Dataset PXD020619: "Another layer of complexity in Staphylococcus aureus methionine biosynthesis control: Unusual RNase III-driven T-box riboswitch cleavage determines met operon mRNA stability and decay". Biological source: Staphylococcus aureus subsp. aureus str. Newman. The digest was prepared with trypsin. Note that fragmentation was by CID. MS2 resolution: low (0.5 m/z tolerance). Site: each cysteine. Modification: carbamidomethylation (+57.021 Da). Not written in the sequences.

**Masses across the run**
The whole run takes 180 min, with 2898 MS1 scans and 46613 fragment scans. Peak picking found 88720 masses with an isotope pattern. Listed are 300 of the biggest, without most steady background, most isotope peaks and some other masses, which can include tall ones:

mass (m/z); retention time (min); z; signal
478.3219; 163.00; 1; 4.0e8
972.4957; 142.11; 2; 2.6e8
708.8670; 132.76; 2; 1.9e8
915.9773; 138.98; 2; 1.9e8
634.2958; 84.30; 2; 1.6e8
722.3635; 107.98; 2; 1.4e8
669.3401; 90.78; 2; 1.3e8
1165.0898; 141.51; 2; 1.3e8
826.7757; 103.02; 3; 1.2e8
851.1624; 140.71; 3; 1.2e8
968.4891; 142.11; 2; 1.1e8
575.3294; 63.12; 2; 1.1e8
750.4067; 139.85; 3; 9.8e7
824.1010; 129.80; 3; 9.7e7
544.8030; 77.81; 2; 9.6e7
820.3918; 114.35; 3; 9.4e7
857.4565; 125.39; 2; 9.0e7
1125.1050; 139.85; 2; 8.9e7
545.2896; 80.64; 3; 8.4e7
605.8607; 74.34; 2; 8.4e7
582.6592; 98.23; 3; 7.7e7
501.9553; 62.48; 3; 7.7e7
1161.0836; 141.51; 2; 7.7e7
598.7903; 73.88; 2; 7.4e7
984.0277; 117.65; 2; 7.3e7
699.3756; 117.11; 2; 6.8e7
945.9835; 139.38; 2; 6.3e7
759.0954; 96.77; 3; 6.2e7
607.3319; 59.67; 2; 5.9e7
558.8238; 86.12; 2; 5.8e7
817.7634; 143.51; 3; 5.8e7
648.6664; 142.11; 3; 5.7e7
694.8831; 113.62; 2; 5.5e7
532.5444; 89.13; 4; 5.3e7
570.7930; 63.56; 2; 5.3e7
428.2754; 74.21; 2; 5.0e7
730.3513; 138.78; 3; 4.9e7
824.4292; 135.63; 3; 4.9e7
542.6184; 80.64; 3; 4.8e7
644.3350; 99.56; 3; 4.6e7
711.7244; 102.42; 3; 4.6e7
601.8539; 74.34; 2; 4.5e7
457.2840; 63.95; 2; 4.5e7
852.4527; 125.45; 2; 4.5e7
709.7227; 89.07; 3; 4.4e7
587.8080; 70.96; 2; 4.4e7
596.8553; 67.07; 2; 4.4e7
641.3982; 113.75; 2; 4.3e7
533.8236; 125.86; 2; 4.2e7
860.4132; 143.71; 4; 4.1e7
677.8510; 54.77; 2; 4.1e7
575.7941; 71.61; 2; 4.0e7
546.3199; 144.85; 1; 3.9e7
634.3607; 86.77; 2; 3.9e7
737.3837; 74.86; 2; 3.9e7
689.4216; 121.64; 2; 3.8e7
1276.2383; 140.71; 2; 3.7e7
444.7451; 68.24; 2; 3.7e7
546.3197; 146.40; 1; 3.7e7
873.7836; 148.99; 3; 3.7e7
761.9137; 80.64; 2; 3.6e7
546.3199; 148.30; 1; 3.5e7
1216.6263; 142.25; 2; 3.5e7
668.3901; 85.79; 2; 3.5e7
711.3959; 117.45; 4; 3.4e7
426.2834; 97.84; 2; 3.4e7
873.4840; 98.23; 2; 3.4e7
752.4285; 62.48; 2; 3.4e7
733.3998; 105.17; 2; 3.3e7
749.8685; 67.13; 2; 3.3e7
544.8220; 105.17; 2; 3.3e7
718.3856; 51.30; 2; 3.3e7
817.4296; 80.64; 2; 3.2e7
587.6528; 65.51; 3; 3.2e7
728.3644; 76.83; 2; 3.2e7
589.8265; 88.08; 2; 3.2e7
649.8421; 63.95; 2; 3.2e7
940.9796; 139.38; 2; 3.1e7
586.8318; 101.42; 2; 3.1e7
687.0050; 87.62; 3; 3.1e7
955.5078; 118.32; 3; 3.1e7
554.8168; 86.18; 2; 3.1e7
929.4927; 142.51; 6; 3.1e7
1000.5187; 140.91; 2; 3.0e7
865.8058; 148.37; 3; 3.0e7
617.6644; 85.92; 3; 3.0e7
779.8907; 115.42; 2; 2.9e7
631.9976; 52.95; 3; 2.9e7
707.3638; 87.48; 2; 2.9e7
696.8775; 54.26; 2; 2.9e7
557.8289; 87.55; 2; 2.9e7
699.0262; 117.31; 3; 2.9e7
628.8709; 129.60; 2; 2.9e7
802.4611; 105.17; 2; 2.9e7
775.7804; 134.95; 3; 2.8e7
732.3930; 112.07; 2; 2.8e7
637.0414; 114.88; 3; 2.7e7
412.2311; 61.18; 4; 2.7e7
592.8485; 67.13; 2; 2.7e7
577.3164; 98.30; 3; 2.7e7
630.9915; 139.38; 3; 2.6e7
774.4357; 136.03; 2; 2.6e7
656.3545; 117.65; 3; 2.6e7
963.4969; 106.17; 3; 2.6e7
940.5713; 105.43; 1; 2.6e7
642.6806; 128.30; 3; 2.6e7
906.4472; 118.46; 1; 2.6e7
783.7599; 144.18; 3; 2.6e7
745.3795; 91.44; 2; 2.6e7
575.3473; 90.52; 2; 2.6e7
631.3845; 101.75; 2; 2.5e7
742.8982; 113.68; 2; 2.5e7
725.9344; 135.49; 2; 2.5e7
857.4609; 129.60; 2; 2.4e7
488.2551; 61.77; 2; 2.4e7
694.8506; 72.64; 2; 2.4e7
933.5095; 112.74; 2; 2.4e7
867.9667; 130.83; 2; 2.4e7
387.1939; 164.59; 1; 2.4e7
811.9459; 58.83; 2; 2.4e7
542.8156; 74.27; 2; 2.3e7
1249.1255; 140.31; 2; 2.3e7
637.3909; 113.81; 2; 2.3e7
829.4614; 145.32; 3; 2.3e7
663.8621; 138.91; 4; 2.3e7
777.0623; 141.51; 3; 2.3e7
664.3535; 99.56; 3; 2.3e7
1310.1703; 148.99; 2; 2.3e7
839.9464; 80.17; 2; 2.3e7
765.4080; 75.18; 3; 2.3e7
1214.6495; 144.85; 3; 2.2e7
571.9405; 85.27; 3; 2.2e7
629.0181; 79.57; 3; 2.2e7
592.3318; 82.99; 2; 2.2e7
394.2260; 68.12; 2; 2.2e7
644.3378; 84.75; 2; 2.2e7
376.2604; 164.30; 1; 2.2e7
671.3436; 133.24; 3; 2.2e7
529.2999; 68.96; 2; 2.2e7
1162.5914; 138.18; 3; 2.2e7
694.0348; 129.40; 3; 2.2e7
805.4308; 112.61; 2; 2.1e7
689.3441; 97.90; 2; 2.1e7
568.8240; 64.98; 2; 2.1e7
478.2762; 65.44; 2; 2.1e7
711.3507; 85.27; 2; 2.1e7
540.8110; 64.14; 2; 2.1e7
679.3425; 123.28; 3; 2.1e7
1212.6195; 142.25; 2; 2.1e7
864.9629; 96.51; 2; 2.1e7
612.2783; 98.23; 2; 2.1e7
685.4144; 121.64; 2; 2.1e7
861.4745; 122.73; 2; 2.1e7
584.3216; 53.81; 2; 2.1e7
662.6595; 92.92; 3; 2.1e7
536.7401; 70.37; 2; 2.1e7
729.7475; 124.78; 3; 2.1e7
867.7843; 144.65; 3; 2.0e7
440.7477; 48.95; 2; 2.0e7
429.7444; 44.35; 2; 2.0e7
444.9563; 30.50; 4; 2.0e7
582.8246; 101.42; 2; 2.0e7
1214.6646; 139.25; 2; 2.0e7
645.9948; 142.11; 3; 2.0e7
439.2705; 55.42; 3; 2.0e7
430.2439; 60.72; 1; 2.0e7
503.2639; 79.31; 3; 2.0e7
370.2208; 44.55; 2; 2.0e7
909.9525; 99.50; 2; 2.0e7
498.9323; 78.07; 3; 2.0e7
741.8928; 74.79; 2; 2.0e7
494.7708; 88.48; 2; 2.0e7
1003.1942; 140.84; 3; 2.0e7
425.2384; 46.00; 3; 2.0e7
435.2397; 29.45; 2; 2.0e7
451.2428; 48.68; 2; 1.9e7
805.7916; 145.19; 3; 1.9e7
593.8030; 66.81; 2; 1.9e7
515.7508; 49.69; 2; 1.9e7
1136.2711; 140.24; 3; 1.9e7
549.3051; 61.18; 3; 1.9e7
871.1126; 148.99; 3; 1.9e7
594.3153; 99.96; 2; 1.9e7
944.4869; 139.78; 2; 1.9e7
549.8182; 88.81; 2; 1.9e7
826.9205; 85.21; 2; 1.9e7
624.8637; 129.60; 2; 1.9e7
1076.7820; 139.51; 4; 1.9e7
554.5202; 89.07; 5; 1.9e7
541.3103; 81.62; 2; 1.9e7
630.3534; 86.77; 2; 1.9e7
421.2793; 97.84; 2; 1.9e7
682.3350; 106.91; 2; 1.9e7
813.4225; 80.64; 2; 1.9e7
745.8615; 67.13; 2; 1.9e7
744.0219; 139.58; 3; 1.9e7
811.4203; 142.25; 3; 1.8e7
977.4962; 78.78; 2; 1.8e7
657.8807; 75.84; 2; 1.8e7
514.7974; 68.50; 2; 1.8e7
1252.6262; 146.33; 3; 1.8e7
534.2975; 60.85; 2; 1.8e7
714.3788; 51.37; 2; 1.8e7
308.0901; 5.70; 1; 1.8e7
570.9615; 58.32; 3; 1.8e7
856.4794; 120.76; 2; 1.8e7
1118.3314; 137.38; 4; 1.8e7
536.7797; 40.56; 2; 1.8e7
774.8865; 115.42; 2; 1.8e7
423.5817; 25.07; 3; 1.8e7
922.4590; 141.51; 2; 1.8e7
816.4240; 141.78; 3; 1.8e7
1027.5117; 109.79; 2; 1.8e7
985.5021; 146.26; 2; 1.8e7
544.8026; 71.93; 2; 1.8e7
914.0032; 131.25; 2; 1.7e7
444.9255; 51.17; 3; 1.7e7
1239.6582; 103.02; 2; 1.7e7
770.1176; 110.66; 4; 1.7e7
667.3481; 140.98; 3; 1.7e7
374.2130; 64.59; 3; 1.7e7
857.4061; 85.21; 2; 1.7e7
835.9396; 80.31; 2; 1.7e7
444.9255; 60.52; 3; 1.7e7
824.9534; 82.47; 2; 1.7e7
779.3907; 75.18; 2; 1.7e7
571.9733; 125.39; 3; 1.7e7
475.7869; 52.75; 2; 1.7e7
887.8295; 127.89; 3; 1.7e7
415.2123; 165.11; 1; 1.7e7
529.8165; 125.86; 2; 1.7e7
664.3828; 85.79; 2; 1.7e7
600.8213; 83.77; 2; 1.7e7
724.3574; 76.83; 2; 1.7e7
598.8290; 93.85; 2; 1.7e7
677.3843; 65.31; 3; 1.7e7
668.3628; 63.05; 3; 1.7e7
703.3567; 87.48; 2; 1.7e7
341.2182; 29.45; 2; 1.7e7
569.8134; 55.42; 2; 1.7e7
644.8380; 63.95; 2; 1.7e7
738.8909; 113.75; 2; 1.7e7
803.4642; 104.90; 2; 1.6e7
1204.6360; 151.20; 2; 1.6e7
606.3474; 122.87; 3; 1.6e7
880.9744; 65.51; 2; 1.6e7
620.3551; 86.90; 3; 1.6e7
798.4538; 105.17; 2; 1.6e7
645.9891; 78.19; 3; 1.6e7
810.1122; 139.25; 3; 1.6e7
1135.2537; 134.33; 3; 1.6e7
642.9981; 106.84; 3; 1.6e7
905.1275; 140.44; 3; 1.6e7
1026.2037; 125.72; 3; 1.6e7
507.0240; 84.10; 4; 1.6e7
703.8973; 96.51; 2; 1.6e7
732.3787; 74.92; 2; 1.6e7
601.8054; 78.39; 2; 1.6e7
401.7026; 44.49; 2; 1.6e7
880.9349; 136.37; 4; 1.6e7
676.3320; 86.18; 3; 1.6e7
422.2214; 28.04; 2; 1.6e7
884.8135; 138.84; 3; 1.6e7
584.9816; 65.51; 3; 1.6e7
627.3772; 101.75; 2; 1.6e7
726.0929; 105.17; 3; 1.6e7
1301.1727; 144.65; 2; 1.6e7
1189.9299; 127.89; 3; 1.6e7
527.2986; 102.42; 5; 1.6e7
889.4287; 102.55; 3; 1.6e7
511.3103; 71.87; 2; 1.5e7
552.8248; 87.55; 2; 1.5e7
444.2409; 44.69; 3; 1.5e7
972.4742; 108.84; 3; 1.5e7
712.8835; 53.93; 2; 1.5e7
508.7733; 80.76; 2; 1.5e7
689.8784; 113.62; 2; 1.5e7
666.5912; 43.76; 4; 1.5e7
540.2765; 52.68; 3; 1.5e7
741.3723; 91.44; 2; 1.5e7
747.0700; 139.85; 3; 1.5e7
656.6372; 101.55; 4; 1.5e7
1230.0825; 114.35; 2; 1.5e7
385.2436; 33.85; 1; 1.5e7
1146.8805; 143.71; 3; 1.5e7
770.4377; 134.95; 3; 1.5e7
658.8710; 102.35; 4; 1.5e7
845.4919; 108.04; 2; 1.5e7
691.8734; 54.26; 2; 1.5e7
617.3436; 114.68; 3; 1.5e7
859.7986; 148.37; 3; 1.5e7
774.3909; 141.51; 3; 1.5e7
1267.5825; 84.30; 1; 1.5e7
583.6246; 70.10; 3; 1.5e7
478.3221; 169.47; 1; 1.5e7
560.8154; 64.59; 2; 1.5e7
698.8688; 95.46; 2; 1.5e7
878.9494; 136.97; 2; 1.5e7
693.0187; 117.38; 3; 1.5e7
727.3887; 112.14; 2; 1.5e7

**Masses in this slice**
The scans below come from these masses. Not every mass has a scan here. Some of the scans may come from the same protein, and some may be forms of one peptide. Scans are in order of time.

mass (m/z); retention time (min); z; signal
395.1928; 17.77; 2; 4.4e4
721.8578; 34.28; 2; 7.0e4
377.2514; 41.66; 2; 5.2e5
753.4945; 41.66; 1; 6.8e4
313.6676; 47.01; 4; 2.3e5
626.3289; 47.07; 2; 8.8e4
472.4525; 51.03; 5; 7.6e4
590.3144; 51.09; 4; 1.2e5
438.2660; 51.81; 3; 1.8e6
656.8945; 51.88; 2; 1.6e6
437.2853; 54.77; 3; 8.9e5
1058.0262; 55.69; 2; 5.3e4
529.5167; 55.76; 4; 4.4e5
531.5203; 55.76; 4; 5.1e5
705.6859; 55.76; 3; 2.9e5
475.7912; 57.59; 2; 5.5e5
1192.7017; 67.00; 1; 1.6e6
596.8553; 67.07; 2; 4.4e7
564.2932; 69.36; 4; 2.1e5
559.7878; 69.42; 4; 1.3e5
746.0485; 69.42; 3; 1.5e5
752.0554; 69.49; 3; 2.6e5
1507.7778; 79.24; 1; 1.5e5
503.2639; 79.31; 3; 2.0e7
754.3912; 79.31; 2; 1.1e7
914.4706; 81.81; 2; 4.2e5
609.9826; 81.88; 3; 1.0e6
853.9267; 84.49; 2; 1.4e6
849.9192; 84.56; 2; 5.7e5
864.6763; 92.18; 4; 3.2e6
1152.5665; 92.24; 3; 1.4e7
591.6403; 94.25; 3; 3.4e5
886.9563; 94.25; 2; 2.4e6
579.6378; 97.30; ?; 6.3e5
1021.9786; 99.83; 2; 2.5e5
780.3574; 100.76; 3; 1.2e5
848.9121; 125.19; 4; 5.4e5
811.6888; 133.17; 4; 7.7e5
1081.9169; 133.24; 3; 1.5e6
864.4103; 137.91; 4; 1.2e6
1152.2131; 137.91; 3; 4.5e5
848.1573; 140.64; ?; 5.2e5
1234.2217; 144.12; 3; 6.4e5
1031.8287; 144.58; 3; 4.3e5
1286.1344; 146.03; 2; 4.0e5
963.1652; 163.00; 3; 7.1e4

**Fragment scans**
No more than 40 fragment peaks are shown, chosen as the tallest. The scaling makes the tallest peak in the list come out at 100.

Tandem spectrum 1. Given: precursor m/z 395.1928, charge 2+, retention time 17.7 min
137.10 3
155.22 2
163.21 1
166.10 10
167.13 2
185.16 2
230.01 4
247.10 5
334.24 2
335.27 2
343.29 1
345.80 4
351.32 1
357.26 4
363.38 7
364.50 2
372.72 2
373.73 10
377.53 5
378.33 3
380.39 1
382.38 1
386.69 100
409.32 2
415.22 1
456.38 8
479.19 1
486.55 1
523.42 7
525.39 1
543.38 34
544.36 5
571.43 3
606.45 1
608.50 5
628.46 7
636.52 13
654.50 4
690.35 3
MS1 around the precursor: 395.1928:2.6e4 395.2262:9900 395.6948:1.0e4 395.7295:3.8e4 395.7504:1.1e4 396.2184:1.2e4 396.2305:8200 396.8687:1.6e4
Interpreted peaks: y1 (185.16), b2 (247.10), b3 (334.24), y6++ (345.80), y3 (357.26), b4-H2O (415.22), y4 (456.38), y5 (543.38), y5 isotope (544.36), y6 (690.35)
Candidates:
1. VM(+15.99)SVGDR(+10.01) (prob. 99%)

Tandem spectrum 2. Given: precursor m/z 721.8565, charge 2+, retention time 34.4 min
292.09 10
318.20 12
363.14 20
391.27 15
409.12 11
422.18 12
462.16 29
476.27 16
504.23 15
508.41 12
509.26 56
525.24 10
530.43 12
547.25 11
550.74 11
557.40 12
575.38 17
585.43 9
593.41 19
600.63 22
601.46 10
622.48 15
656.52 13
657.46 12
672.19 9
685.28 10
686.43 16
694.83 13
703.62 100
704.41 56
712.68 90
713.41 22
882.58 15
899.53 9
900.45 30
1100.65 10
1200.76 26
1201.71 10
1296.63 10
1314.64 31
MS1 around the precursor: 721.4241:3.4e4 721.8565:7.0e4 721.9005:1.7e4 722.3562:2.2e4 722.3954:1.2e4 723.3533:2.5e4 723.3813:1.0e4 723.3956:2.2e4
Interpreted peaks: b5-H2O (525.24), y10++ (550.74), y11++ (600.63), prec-H2O++ (712.68), y8 (900.45), y10 (1100.65), y12-H2O (1296.63), y12 (1314.64)
Candidates:
1. QDVTVDQVNSAMK(+8.01) (prob. 45%)
2. another sequence or form (prob. 55%)

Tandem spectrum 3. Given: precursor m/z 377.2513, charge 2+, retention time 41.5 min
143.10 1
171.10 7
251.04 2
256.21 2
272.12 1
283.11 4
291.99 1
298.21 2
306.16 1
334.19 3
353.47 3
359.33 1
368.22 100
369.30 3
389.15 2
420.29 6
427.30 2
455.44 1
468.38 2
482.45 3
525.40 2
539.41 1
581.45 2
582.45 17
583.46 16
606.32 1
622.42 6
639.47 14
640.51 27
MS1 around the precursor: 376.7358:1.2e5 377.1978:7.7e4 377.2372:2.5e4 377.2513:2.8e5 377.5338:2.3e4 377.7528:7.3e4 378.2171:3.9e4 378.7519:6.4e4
Interpreted peaks: b2 (171.10), y2 (256.21), prec-H2O++ (368.22), y3 (369.30), y4 (482.45), y5 (583.46), y6-H2O (622.42), y6 (640.51)
Candidates:
1. IGTLITK(+8.01) (prob. 99%)

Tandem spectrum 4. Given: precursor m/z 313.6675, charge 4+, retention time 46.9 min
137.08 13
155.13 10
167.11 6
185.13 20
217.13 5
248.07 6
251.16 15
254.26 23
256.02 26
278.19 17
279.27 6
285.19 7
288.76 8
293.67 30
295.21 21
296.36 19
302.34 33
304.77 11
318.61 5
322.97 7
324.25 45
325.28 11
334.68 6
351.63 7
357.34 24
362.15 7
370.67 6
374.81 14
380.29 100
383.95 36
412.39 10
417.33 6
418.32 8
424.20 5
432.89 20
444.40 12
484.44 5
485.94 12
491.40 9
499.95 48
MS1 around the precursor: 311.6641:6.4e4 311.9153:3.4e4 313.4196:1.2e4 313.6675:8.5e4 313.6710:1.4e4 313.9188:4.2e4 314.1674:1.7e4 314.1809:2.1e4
Interpreted peaks: y1-H2O (137.08), y1 (155.13), b2 (251.16), y2 (254.26), y4++ (302.34), y5++ (370.67), y8+++ (380.29), y3 (417.33), b6++ (418.32), y6++ (444.40), b7++ (499.95)
Candidates:
1. LHNFHWYVK(+8.01) (prob. 99%)

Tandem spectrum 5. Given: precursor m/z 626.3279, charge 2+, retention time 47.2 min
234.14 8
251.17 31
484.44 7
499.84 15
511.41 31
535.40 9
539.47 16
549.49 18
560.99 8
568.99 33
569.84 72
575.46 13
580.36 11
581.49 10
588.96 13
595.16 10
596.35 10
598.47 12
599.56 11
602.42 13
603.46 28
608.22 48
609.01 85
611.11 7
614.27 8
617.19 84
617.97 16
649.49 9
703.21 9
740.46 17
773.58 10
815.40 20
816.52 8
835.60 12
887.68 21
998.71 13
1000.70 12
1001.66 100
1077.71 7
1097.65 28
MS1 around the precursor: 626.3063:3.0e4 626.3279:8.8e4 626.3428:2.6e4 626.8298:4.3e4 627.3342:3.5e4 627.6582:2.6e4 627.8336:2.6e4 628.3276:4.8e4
Interpreted peaks: b2-NH3 (234.14), b2 (251.17), a4 (484.44), b7++ (499.84), b8++ (549.49), y8++ (569.84), y4 (603.46), prec-H2O++ (617.19), b5 (649.49), y5 (740.46), b6 (835.60), y6 (887.68), b7 (998.71), y7 (1001.66), b8 (1097.65)
Candidates:
1. LHNFHWYVK(+8.01) (prob. 99%)

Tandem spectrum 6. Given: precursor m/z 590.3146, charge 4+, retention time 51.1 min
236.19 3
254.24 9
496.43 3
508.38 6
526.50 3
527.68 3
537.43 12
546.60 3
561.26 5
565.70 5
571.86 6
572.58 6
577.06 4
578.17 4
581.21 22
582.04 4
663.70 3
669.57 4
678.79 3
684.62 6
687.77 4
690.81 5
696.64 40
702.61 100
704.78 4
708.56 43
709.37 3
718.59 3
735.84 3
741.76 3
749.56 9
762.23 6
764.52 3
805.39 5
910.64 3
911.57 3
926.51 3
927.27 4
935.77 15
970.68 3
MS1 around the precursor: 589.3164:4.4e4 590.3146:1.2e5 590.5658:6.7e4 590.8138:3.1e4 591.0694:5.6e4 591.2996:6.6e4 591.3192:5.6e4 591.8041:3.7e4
Interpreted peaks: y2 (254.24), b9++ (496.43), b20-H2O+++ (696.64), b20+++ (702.61), y20+++ (708.56), y14++ (741.76), y7 (749.56), b14++ (762.23), b7 (764.52)
Candidates:
1. VK(+8.01)ADVQDLNHGTVHSPSPVDVK(+8.01) (prob. 90%)

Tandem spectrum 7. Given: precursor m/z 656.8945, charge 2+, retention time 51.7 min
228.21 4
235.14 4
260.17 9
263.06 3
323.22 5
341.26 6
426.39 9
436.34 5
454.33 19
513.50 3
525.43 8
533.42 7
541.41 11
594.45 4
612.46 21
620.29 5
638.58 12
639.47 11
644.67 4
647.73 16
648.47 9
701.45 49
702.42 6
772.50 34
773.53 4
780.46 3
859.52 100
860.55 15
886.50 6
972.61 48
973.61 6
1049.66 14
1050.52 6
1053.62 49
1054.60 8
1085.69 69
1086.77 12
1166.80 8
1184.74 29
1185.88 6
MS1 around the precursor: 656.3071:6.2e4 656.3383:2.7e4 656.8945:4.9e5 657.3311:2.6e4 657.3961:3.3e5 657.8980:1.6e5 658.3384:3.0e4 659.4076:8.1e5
Interpreted peaks: b2 (228.21), y2 (260.17), b3-H2O (323.22), b3 (341.26), a4 (426.39), b4-H2O (436.34), b4 (454.33), a5 (513.50), y5 (533.42), b5 (541.41), b6-H2O (594.45), b6 (612.46), prec-H2O++ (647.73), y7 (701.45), y7 isotope (702.42), y8 (772.50), y8 isotope (773.53), b8 (780.46), y9 (859.52), y9 isotope (860.55), y10 (972.61), y10 isotope (973.61), b11 (1053.62), b11 isotope (1054.60), y11 (1085.69), y11 isotope (1086.77), b12 (1166.80), y12 (1184.74), y12 isotope (1185.88)
Candidates:
1. KVLISAPATGDLK (prob. 99%)

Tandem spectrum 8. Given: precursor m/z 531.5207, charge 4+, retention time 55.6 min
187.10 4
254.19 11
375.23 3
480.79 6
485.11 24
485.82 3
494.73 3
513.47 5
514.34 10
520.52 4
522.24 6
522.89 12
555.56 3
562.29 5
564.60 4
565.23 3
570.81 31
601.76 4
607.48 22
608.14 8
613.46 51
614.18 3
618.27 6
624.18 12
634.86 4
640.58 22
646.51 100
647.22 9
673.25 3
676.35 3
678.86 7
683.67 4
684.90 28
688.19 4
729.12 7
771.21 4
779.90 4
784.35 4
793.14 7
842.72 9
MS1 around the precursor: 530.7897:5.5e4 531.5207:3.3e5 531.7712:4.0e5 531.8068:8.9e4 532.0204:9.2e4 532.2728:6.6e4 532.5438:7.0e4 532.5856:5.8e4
Interpreted peaks: b2 (187.10), y2 (254.19), y7++ (375.23), y5 (565.23), y16+++ (570.81), y17+++ (613.46), b18+++ or b6-H2O (624.18), y18-H2O+++ (640.58), y18+++ (646.51), b15++ (779.90)
Candidates:
1. ADVQDLNHGTVHSPSPVDVK(+8.01) (prob. 80%)
2. another sequence or form (prob. 20%)

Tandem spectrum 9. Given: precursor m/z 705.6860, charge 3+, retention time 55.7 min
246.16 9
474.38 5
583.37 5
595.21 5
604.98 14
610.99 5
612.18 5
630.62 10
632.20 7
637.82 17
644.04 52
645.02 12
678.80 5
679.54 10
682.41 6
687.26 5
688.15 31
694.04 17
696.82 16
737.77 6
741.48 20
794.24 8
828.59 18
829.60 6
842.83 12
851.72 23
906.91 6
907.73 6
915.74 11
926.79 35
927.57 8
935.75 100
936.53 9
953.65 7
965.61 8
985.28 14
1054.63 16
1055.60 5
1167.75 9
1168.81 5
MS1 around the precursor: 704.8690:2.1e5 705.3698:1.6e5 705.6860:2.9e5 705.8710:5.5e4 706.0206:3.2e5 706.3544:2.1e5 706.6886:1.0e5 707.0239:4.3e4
Interpreted peaks: y2 (246.16), y11++ (583.37), y17+++ (610.99), y18+++ or b12++ (644.04), b13-H2O++ (678.80), y19+++ (682.41), b13++ (688.15), y14++ (737.77), y7 (741.48), y15++ (794.24), y8 or b16++ (828.59), y16-H2O++ or y16-NH3++ (842.83), y16++ (851.72), y17++ (915.74), b18-H2O++ (926.79), b18++ (935.75), y9 (965.61), b19++ (985.28)
Candidates:
1. ADVQDLNHGTVHSPSPVDVK (prob. 99%)

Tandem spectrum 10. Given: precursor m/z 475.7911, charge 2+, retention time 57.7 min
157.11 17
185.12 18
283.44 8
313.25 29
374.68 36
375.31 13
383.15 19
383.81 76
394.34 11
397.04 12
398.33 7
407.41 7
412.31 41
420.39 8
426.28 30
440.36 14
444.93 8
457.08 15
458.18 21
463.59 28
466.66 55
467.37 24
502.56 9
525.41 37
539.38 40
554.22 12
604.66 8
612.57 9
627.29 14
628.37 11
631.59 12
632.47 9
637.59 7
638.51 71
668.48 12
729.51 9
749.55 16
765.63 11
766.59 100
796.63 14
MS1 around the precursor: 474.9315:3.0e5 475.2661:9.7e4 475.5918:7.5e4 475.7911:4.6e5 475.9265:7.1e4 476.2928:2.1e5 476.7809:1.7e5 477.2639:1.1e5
Interpreted peaks: a2 (157.11), b2 (185.12), y2 (283.44), b3 (313.25), y6++ (383.81), y3-H2O (394.34), a4 (398.33), y3 (412.31), b4 (426.28), y7++ (440.36), prec-H2O++ (466.66), y4 (525.41), b5 (539.38), y5 (638.51), b6 (668.48), y6 (766.59), b7 (796.63)
Candidates:
1. AIQLLEQK(+8.01) (prob. 99%)

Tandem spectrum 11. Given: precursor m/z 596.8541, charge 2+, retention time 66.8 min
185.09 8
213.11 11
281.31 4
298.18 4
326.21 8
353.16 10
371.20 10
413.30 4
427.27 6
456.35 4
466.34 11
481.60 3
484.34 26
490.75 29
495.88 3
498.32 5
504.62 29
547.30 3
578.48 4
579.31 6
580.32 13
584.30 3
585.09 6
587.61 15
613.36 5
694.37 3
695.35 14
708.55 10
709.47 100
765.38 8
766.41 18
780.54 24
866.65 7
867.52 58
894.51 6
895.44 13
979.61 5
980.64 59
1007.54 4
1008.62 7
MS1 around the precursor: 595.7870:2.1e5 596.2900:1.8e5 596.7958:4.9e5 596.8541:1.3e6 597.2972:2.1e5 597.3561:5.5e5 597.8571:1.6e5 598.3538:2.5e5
Interpreted peaks: a2 (185.09), b2 (213.11), b3 (326.21), b4 (413.30), a5 (456.35), b5-H2O (466.34), b5 (484.34), y10++ (490.75), y11++ (547.30), y7 (709.47), y8 (780.54), y9 (867.52), y10 (980.64)
Candidates:
1. VLISAPATGDLK(+8.01) (prob. 90%)

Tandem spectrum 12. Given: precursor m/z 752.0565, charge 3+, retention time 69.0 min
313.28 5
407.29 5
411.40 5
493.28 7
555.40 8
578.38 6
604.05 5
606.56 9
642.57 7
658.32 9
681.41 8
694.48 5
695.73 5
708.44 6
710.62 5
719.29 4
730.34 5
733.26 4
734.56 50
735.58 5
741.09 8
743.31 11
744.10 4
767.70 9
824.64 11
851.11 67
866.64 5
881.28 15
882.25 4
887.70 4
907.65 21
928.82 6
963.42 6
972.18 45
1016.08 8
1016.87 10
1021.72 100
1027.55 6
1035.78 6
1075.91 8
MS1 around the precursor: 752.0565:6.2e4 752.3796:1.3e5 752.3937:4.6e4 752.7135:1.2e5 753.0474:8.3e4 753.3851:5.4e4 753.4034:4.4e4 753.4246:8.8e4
Interpreted peaks: y11++ (604.05), y14++ (767.70), y15++ (824.64), y16++ (881.28), y19++ (1016.08), b20++ (1035.78)
Candidates:
1. SK(+8.01)GNVINPDDIVQSHGADTLR(+10.01) (prob. 99%)

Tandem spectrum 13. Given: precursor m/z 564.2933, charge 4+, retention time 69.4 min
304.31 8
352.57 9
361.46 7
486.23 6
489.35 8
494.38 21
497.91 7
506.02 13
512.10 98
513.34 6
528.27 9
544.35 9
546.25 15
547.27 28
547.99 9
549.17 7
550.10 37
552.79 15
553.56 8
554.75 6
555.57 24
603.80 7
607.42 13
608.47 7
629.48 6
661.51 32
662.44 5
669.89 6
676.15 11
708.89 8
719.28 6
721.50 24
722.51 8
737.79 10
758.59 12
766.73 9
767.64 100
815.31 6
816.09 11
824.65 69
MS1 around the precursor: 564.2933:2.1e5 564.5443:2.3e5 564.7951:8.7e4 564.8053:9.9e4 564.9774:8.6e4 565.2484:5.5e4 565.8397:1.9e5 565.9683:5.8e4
The same neutral mass as scan 12, at another charge and at about the same time. Shared peaks include scan 12's y11++, y14++ and y15++.
Interpreted peaks: b6++ (304.31), b7++ (361.46), b5 (494.38), y9++ (497.91), y14+++ (512.10), y10++ (547.27), y15+++ (550.10), y11++ (603.80), b6 (607.42), b6 isotope (608.47), y12++ (661.51), b7 (721.50), b7 isotope (722.51), y14-H2O++ (758.59), y14++ (767.64), y15++ (824.65)
Candidates:
1. SK(+8.01)GNVINPDDIVQSHGADTLR(+10.01) (prob. 90%)

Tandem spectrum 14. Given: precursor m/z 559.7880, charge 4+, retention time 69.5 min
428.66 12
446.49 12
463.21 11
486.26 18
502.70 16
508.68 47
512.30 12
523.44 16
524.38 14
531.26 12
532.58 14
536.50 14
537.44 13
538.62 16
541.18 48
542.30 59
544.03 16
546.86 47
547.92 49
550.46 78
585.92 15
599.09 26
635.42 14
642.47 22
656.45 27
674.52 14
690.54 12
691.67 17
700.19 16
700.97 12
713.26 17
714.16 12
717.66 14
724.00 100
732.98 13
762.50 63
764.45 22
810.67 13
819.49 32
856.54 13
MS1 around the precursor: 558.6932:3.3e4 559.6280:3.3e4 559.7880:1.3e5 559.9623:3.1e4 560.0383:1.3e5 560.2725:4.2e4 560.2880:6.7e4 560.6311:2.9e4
Interpreted peaks: b9++ (463.21), b5 or y4-H2O (486.26), y14+++ (508.68), y10++ (542.30), y15+++ (546.86), y11++ or b6 (599.09), y12++ (656.45), b7 (713.26), y14++ (762.50), y15++ (819.49)
Candidates:
1. SKGNVINPDDIVQSHGADTLR (prob. 90%)

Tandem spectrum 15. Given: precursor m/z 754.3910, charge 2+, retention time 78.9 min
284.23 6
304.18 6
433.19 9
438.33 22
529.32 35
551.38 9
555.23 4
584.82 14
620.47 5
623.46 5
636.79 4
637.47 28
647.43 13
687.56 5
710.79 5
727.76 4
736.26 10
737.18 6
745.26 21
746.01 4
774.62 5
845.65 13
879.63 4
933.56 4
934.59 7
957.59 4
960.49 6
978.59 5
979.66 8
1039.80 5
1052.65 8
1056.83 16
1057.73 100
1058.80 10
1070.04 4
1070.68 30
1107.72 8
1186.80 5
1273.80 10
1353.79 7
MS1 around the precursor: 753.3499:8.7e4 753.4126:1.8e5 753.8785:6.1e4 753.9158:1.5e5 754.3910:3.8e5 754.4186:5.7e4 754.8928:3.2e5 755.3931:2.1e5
Interpreted peaks: b3-H2O (304.18), b4-H2O (433.19), y3 (438.33), y9++ (529.32), y4 (551.38), y11++ (637.47), y5 (687.56), prec-H2O++ (745.26), y6 (774.62), y7 (845.65), b9 (957.59), y9-H2O (1039.80), b10-H2O (1052.65), y9 (1057.73), y9 isotope (1058.80), b10 (1070.68), y10 (1186.80), y11 (1273.80), b12 (1353.79)
Candidates:
1. SFSEPDASK(+8.01)LPWK(+8.01) (prob. 99%)

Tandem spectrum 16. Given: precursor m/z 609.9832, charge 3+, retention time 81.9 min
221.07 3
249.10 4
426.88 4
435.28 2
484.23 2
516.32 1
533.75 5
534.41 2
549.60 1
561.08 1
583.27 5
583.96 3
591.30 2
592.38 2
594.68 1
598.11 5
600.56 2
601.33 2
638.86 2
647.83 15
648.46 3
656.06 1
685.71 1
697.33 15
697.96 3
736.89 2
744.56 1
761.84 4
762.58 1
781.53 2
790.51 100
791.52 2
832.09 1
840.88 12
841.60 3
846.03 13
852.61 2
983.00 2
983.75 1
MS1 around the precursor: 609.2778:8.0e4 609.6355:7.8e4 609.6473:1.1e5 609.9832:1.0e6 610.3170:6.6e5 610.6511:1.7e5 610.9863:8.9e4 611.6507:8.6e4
Interpreted peaks: a2 (221.07), b2 (249.10), y8++ (426.88), y10++ (533.75), y11++ (583.27), y5 (591.30), y12-H2O++ (638.86), y12++ (647.83), y13++ (697.33), y14++ (761.84), y15++ (790.51), y16++ (840.88)
Candidates:
1. FTGEVEVVDGGFR(+10.01)VNGK(+8.01) (prob. 99%)

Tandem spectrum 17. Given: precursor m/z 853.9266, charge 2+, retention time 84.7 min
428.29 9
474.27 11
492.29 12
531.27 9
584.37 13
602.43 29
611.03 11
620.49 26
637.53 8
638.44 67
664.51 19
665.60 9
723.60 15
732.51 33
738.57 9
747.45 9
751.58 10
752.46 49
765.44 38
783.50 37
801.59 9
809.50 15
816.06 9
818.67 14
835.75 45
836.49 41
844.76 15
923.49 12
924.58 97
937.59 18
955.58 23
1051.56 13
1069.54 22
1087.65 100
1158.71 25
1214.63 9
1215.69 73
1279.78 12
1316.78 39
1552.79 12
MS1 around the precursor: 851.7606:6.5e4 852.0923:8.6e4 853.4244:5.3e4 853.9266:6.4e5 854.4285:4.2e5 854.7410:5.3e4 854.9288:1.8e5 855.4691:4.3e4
Interpreted peaks: y4 (428.29), b5-H2O (474.27), b5 (492.29), b6-H2O (531.27), b7-H2O (602.43), b7 (620.49), y6 (638.44), y14-H2O++ (723.60), y14++ (732.51), y7 (752.46), b8-H2O (765.44), b8 (783.50), y16-H2O++ (801.59), b9-H2O or y8-NH3 (836.49), y9 (924.58), b10-H2O (937.59), b10 (955.58), b11-H2O (1051.56), b11 (1069.54), y10 (1087.65), y11 (1158.71), y12 (1215.69), b13 (1279.78), y13 (1316.78), b16 (1552.79)
Candidates:
1. SGVFTGAYATNPLSGEK(+8.01) (prob. 99%)

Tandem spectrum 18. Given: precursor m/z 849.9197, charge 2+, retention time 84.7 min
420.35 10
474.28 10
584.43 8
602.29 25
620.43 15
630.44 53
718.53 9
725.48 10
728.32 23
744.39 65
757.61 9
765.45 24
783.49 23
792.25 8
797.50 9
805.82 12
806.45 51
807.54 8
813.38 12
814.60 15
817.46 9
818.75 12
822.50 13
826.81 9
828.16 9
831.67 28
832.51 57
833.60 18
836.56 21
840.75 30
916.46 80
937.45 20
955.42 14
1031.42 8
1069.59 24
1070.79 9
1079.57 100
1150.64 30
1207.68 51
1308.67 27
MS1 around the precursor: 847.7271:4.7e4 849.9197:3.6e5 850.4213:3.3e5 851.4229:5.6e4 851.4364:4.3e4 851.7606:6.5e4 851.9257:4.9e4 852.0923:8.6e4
Relative to scan 17, the neutral mass is about 8.01 Da lighter. Recurring here: that scan's b7, b8, b10 and b11. Shifted by that mass: that scan's y4 to 420.35, y6 to 630.44, y7 to 744.39, y9 to 916.46, y10 to 1079.57.
Interpreted peaks: y4 (420.35), b5-H2O (474.28), b7-H2O (602.29), b7 (620.43), y6 (630.44), y7 (744.39), b8-H2O (765.45), b8 (783.49), y16-H2O++ (797.50), y16++ (806.45), prec-H2O++ (840.75), y9 (916.46), b10-H2O (937.45), b10 (955.42), b11 (1069.59), y10 (1079.57), y11 (1150.64), y12 (1207.68), y13 (1308.67)
Candidates:
1. SGVFTGAYATNPLSGEK (prob. 99%)

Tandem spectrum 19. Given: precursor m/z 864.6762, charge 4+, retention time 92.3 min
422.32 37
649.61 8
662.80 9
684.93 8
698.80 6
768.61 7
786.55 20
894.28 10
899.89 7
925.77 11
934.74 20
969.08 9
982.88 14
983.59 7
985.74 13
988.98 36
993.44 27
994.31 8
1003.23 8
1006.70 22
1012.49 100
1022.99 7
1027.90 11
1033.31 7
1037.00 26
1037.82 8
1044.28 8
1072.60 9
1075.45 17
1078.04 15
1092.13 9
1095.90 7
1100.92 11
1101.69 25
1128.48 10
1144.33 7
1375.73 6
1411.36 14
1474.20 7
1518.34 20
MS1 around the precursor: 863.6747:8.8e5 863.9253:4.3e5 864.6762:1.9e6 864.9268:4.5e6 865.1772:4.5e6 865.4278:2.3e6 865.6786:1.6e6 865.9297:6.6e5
Interpreted peaks: y4 (422.32), b11++ (649.61), b16++ (894.28), b17-H2O++ (934.74), b18++ or y29-H2O+++ (993.44), y21++ (1022.99), b19-H2O++ or b19-NH3++ (1027.90), b21++ (1100.92), b22++ (1144.33)
Candidates:
1. TIVFNTNHQELDGSETVVSGASCTTNSLAPVAK(+8.01) (prob. 90%)

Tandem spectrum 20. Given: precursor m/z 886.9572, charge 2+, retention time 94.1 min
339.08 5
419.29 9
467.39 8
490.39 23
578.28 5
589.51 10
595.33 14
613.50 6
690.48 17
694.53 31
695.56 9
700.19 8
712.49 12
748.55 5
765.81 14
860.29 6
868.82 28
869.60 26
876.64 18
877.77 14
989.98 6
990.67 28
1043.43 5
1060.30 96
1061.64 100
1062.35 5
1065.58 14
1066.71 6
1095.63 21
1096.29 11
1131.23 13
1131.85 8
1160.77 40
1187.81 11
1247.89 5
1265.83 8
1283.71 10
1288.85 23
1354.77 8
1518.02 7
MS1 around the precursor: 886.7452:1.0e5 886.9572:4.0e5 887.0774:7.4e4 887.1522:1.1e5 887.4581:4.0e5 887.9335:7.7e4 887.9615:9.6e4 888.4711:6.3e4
Interpreted peaks: y3 (419.29), b4-H2O (467.39), y4 (490.39), y5 (589.51), b5-H2O (595.33), b5 (613.50), y6 (690.48), b6-H2O (694.53), b6-H2O isotope (695.56), y12-H2O++ (700.19), b6 (712.49), y7 (876.64), y8 (990.67), y9 (1061.64), b9-H2O (1065.58), y10 (1160.77), b11-H2O (1265.83), b11 (1283.71), y11 (1288.85), b12 (1354.77), b13 (1518.02)
Candidates:
1. ELNQQVANWTVAYTK(+8.01) (prob. 99%)

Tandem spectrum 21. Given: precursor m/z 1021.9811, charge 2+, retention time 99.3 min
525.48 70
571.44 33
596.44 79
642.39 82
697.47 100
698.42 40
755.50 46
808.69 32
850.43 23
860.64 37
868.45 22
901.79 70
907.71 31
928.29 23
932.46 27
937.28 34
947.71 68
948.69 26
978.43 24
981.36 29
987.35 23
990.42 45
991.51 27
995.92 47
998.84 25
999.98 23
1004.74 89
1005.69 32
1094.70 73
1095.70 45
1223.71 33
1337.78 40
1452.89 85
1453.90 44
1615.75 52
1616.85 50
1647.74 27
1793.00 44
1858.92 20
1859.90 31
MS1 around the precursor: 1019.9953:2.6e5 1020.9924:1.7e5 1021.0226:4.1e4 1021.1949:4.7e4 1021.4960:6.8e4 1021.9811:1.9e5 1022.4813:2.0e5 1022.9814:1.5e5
Interpreted peaks: y4 (525.48), y5 (596.44), y6 (697.47), y6 isotope (698.42), y13++ (808.69), y7 (860.64), y14++ (901.79), y15-H2O++ (928.29), b8-NH3 (932.46), y15++ (937.28), y8 (947.71), y8 isotope (948.69), y9 (1094.70), y9 isotope (1095.70), y10 (1223.71), y11 (1337.78), y12 (1452.89), y12 isotope (1453.90), y13 (1615.75), y13 isotope (1616.85), b16 (1858.92)
Candidates:
1. VAAWYDNEM(+15.99)SYTAQLVR(+10.01) (prob. 99%)

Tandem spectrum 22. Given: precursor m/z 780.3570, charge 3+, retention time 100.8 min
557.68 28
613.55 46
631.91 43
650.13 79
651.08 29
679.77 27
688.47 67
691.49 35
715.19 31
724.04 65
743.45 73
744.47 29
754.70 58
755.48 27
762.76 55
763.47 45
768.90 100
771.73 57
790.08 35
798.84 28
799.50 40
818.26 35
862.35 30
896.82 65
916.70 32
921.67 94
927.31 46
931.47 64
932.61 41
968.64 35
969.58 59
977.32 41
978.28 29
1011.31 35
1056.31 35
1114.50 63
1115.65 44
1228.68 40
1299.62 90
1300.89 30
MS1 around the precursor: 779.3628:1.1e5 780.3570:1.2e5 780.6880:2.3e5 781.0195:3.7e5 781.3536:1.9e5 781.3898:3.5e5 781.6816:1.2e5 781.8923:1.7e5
Interpreted peaks: none made
Candidates: unassigned

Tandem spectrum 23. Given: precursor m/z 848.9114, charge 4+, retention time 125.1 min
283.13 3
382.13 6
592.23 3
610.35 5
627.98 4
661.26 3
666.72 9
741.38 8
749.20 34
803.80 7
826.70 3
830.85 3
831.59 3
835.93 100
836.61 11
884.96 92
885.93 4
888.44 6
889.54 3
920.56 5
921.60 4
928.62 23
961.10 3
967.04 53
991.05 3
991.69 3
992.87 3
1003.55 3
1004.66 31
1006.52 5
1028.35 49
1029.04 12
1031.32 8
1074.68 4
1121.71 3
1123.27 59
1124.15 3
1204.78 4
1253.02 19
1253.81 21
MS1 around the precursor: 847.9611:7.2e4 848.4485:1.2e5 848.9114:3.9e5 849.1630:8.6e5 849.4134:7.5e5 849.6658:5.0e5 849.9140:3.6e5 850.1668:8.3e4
Interpreted peaks: a2 (283.13), b3 (382.13), b5-H2O (592.23), b5 (610.35), y12++ or b11++ (666.72), b6 (741.38), y22+++ (749.20), y24+++ (835.93), b23+++ (836.61), b7 (888.44), b7 isotope (889.54), y26+++ (928.62), y18++ or y27+++ (967.04), y28+++ (1004.66), y29+++ (1028.35), y20++ or b19++ (1031.32), y21++ (1074.68), y22++ (1123.27), y23++ (1204.78), y24++ (1253.02)
Candidates:
1. FYALDMFPYPSGAGLHVGHPEGYTATDIISR(+10.01) (prob. 90%)

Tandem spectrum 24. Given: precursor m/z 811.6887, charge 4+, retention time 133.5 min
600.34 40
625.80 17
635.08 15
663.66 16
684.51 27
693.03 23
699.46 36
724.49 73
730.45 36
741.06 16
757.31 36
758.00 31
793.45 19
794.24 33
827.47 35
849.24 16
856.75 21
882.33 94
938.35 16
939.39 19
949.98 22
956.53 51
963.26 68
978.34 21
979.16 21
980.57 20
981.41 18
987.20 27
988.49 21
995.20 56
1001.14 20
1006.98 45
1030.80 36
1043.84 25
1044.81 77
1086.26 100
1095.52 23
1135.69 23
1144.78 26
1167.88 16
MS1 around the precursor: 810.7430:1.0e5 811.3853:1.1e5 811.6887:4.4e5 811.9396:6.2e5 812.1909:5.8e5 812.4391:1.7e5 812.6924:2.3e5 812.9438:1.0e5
Interpreted peaks: y5 (600.34), y6 (699.46), b15++ (741.06), y7 (827.47), y15++ (882.33), y16++ or y8-NH3 (939.39), y8 (956.53), y17++ (988.49), b19++ (995.20), b20++ (1044.81), b21++ (1095.52), b22-H2O++ (1135.69), b22++ (1144.78)
Candidates:
1. VPVATGSLTELTVVLEK(+8.01)QDVTVEQVNEAMK(+8.01) (prob. 90%)

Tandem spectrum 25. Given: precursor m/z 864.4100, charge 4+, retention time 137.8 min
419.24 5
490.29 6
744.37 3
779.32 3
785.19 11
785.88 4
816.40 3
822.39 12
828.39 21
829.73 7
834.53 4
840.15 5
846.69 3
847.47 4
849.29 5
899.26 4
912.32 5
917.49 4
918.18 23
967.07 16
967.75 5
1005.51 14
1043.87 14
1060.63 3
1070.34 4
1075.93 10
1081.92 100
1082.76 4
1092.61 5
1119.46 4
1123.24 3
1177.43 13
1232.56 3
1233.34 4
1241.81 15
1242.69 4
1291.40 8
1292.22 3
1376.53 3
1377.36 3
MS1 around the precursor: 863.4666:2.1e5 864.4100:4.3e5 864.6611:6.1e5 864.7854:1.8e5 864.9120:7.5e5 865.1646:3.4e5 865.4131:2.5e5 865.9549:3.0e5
Interpreted peaks: y3 (419.24), y4 (490.29), b7-NH3 (744.37), y21+++ (785.19), y7-H2O (816.40), y22-H2O+++ or y22-NH3+++ (822.39), y22+++ (828.39), y7 (834.53), y16++ (917.49), y26+++ (967.07), y27+++ (1005.51), y28+++ (1043.87), y29-H2O+++ or y29-NH3+++ (1075.93), y29+++ (1081.92), y21++ (1177.43), y22-H2O++ (1232.56), y22++ (1241.81), y23++ (1291.40)
Candidates:
1. VLNDDFGLVEGLM(+15.99)TTIHAYTGDQNTQDAPHR(+10.01) (prob. 99%)

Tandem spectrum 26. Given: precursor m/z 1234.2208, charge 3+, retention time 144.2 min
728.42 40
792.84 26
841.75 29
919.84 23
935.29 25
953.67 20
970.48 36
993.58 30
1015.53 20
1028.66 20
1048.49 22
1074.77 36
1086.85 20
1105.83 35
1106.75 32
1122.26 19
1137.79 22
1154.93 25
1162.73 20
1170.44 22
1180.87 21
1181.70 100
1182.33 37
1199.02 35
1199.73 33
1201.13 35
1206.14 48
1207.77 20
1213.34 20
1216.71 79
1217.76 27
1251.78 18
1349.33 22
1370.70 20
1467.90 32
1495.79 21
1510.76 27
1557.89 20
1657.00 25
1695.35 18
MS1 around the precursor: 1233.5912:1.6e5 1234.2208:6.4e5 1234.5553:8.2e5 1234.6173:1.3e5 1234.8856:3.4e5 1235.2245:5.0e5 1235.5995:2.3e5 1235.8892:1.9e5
Interpreted peaks: b9-NH3 (953.67), b9 (970.48), y9 (1048.49), y10 (1105.83), b26++ (1370.70), y14 or b14 (1557.89), y15 (1657.00)
Candidates:
1. NASNESFGYTEDEIVSSDVVGMTYGSLFDATQTR(+10.01) (prob. 60%)
2. another sequence or form (prob. 40%)

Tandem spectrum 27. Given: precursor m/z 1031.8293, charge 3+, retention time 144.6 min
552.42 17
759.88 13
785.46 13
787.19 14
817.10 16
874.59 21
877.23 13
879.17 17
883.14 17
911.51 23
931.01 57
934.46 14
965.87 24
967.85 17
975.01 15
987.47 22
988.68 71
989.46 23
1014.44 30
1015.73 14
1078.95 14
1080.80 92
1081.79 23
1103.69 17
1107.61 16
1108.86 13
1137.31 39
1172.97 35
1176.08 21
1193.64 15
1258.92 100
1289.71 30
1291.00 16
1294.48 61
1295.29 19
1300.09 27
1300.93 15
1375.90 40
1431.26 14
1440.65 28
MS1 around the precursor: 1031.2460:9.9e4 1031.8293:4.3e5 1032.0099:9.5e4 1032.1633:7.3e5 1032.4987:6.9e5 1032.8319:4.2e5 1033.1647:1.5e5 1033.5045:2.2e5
Interpreted peaks: y9++ (552.42), y13++ (817.10), y14++ (874.59), y7 (877.23), y15++ (931.01), b8 (934.46), y16++ (988.68), y18++ (1080.80), y9 (1103.69), y19++ (1137.31), y21++ (1258.92), y10 (1289.71), y22++ (1294.48), y23++ (1375.90), y24-H2O++ (1431.26), y24++ (1440.65)
Candidates:
1. ITEYADQLLADLDDLDWPESLKDMQR (prob. 99%)

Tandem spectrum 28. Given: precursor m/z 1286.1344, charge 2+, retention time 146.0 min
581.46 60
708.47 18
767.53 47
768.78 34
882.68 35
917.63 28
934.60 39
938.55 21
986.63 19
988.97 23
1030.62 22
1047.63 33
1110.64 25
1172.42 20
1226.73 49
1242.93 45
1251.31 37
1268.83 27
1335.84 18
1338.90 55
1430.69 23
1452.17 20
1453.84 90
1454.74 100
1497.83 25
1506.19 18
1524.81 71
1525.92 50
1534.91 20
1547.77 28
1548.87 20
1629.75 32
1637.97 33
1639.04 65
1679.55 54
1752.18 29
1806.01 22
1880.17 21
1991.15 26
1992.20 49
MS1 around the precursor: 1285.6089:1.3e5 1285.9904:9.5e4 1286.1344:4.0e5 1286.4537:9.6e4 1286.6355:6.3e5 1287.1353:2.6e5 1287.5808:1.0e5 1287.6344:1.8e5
Relative to scan 27, the neutral mass is about 522.21 Da lighter. The peaks in common include scan 27's b8. Shifted by that mass: scan 27's y9 to 581.46 (y5 here), y10 to 767.53 (y6 here).
Interpreted peaks: y5 (581.46), y6 (767.53), y7 (882.68), b8-NH3 (917.63), b8 (934.60), b9-NH3 (1030.62), b9 (1047.63), y9 (1110.64), y11 (1338.90), y12 (1453.84), y12 isotope (1454.74), y13 (1524.81), y13 isotope (1525.92), y14 (1637.97), b17 (1991.15)
Candidates:
1. ITEYADQLLADLDDLDWPESLK(+8.01) (prob. 90%)

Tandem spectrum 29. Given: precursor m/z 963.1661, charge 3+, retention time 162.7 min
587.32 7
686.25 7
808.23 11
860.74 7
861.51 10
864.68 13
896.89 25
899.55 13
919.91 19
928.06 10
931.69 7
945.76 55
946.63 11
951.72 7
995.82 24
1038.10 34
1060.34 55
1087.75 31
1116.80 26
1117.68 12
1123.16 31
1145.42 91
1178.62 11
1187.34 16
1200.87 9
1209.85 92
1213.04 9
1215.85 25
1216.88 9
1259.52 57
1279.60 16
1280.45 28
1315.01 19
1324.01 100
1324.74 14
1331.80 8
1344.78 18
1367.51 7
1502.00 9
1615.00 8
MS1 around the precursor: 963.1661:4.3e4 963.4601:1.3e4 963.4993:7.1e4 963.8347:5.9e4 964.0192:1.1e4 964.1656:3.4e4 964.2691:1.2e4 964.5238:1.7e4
Interpreted peaks: y15++ (860.74), y16++ (896.89), y8-NH3 (931.69), y17++ (945.76), y18++ (995.82), y19++ (1060.34), y20++ (1116.80), y21++ (1145.42), y10 (1178.62), y22-H2O++ (1200.87), y22++ (1209.85), y23++ (1259.52), y11 (1279.60), y24++ (1324.01), b25++ (1367.51)
Candidates:
1. IQEVEGLEVVAVNDLTDDDMLAHLLK(+8.01) (prob. 99%)

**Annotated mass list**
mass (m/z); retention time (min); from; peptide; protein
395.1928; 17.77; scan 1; VM(+15.99)SVGDR(+10.01); gapA
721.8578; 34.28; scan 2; QDVTVDQVNSAMK(+8.01) (only a guess); a variant or close relative of gapA, if the peptide is right
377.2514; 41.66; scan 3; IGTLITK(+8.01); pyrH
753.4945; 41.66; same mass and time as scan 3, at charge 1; IGTLITK(+8.01); pyrH
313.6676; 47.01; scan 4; LHNFHWYVK(+8.01); Ferritin/DPS domain-containing protein (A0A0H3KI14)
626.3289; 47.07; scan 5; LHNFHWYVK(+8.01); Ferritin/DPS domain-containing protein (A0A0H3KI14)
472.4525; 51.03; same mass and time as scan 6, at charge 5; VK(+8.01)ADVQDLNHGTVHSPSPVDVK(+8.01); ldh2
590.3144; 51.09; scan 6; VK(+8.01)ADVQDLNHGTVHSPSPVDVK(+8.01); ldh2
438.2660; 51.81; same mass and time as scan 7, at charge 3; KVLISAPATGDLK; gapA
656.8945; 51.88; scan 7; KVLISAPATGDLK; gapA
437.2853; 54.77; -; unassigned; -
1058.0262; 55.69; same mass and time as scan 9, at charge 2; ADVQDLNHGTVHSPSPVDVK; ldh2
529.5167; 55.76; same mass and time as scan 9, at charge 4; ADVQDLNHGTVHSPSPVDVK; ldh2
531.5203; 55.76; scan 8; ADVQDLNHGTVHSPSPVDVK(+8.01) (uncertain); ldh2, if the peptide is right
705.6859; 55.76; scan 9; ADVQDLNHGTVHSPSPVDVK; ldh2
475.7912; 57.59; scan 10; AIQLLEQK(+8.01); leuS
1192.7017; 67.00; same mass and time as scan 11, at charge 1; VLISAPATGDLK(+8.01); gapA
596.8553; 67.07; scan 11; VLISAPATGDLK(+8.01); gapA
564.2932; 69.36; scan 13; SK(+8.01)GNVINPDDIVQSHGADTLR(+10.01); leuS
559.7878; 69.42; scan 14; SKGNVINPDDIVQSHGADTLR; leuS
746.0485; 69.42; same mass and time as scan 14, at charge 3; SKGNVINPDDIVQSHGADTLR; leuS
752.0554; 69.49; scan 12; SK(+8.01)GNVINPDDIVQSHGADTLR(+10.01); leuS
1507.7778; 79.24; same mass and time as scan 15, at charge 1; SFSEPDASK(+8.01)LPWK(+8.01); gapA
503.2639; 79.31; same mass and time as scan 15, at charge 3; SFSEPDASK(+8.01)LPWK(+8.01); gapA
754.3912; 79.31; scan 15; SFSEPDASK(+8.01)LPWK(+8.01); gapA
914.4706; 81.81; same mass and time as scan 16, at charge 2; FTGEVEVVDGGFR(+10.01)VNGK(+8.01); gapA
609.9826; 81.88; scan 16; FTGEVEVVDGGFR(+10.01)VNGK(+8.01); gapA
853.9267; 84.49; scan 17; SGVFTGAYATNPLSGEK(+8.01); leuS
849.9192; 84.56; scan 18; SGVFTGAYATNPLSGEK; leuS
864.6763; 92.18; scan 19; TIVFNTNHQELDGSETVVSGASCTTNSLAPVAK(+8.01); gapA
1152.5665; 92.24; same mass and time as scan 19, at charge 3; TIVFNTNHQELDGSETVVSGASCTTNSLAPVAK(+8.01); gapA
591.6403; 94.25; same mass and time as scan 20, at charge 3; ELNQQVANWTVAYTK(+8.01); Ferritin/DPS domain-containing protein (A0A0H3KI14)
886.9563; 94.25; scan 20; ELNQQVANWTVAYTK(+8.01); Ferritin/DPS domain-containing protein (A0A0H3KI14)
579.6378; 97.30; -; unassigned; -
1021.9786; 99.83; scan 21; VAAWYDNEM(+15.99)SYTAQLVR(+10.01); gapA
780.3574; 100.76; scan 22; unassigned; -
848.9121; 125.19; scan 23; FYALDMFPYPSGAGLHVGHPEGYTATDIISR(+10.01); leuS
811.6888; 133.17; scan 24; VPVATGSLTELTVVLEK(+8.01)QDVTVEQVNEAMK(+8.01); gapA
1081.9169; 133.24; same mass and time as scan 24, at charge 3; VPVATGSLTELTVVLEK(+8.01)QDVTVEQVNEAMK(+8.01); gapA
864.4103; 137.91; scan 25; VLNDDFGLVEGLM(+15.99)TTIHAYTGDQNTQDAPHR(+10.01); gapA
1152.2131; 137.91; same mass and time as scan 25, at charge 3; VLNDDFGLVEGLM(+15.99)TTIHAYTGDQNTQDAPHR(+10.01); gapA
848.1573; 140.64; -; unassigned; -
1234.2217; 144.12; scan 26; NASNESFGYTEDEIVSSDVVGMTYGSLFDATQTR(+10.01) (uncertain); gapA, if the peptide is right
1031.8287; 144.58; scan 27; ITEYADQLLADLDDLDWPESLKDMQR; leuS
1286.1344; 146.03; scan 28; ITEYADQLLADLDDLDWPESLK(+8.01); leuS
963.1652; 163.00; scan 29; IQEVEGLEVVAVNDLTDDDMLAHLLK(+8.01); gapA

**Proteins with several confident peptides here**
- Scans 1, 7, 11, 15, 16, 19, 21, 24, 25 and 29: 10 peptides of Glyceraldehyde-3-phosphate dehydrogenase (gapA, P0A038). These scans cover residues 21-46, 54-70, 74-86, 116-192, 235-264, 299-305 and 310-326 of its 336 residues. Scans 2 and 26 may belong here too.
- Scans 4, 5 and 20: 2 peptides of Ferritin/DPS domain-containing protein (NWMN_2043, A0A0H3KI14). These scans cover residues 10-33 of its 147 residues.
- Scans 6 and 9: 2 peptides of L-lactate dehydrogenase 2 (ldh2, A6QK89). These scans cover residues 43-64 of its 319 residues. Scan 8 may belong here too.
- Scans 10, 12, 13, 14, 17, 18, 23, 27 and 28: 6 peptides of Leucine--tRNA ligase (leuS, A6QHU1). These scans cover residues 34-64, 195-220, 302-318, 395-402 and 581-601 of its 805 residues.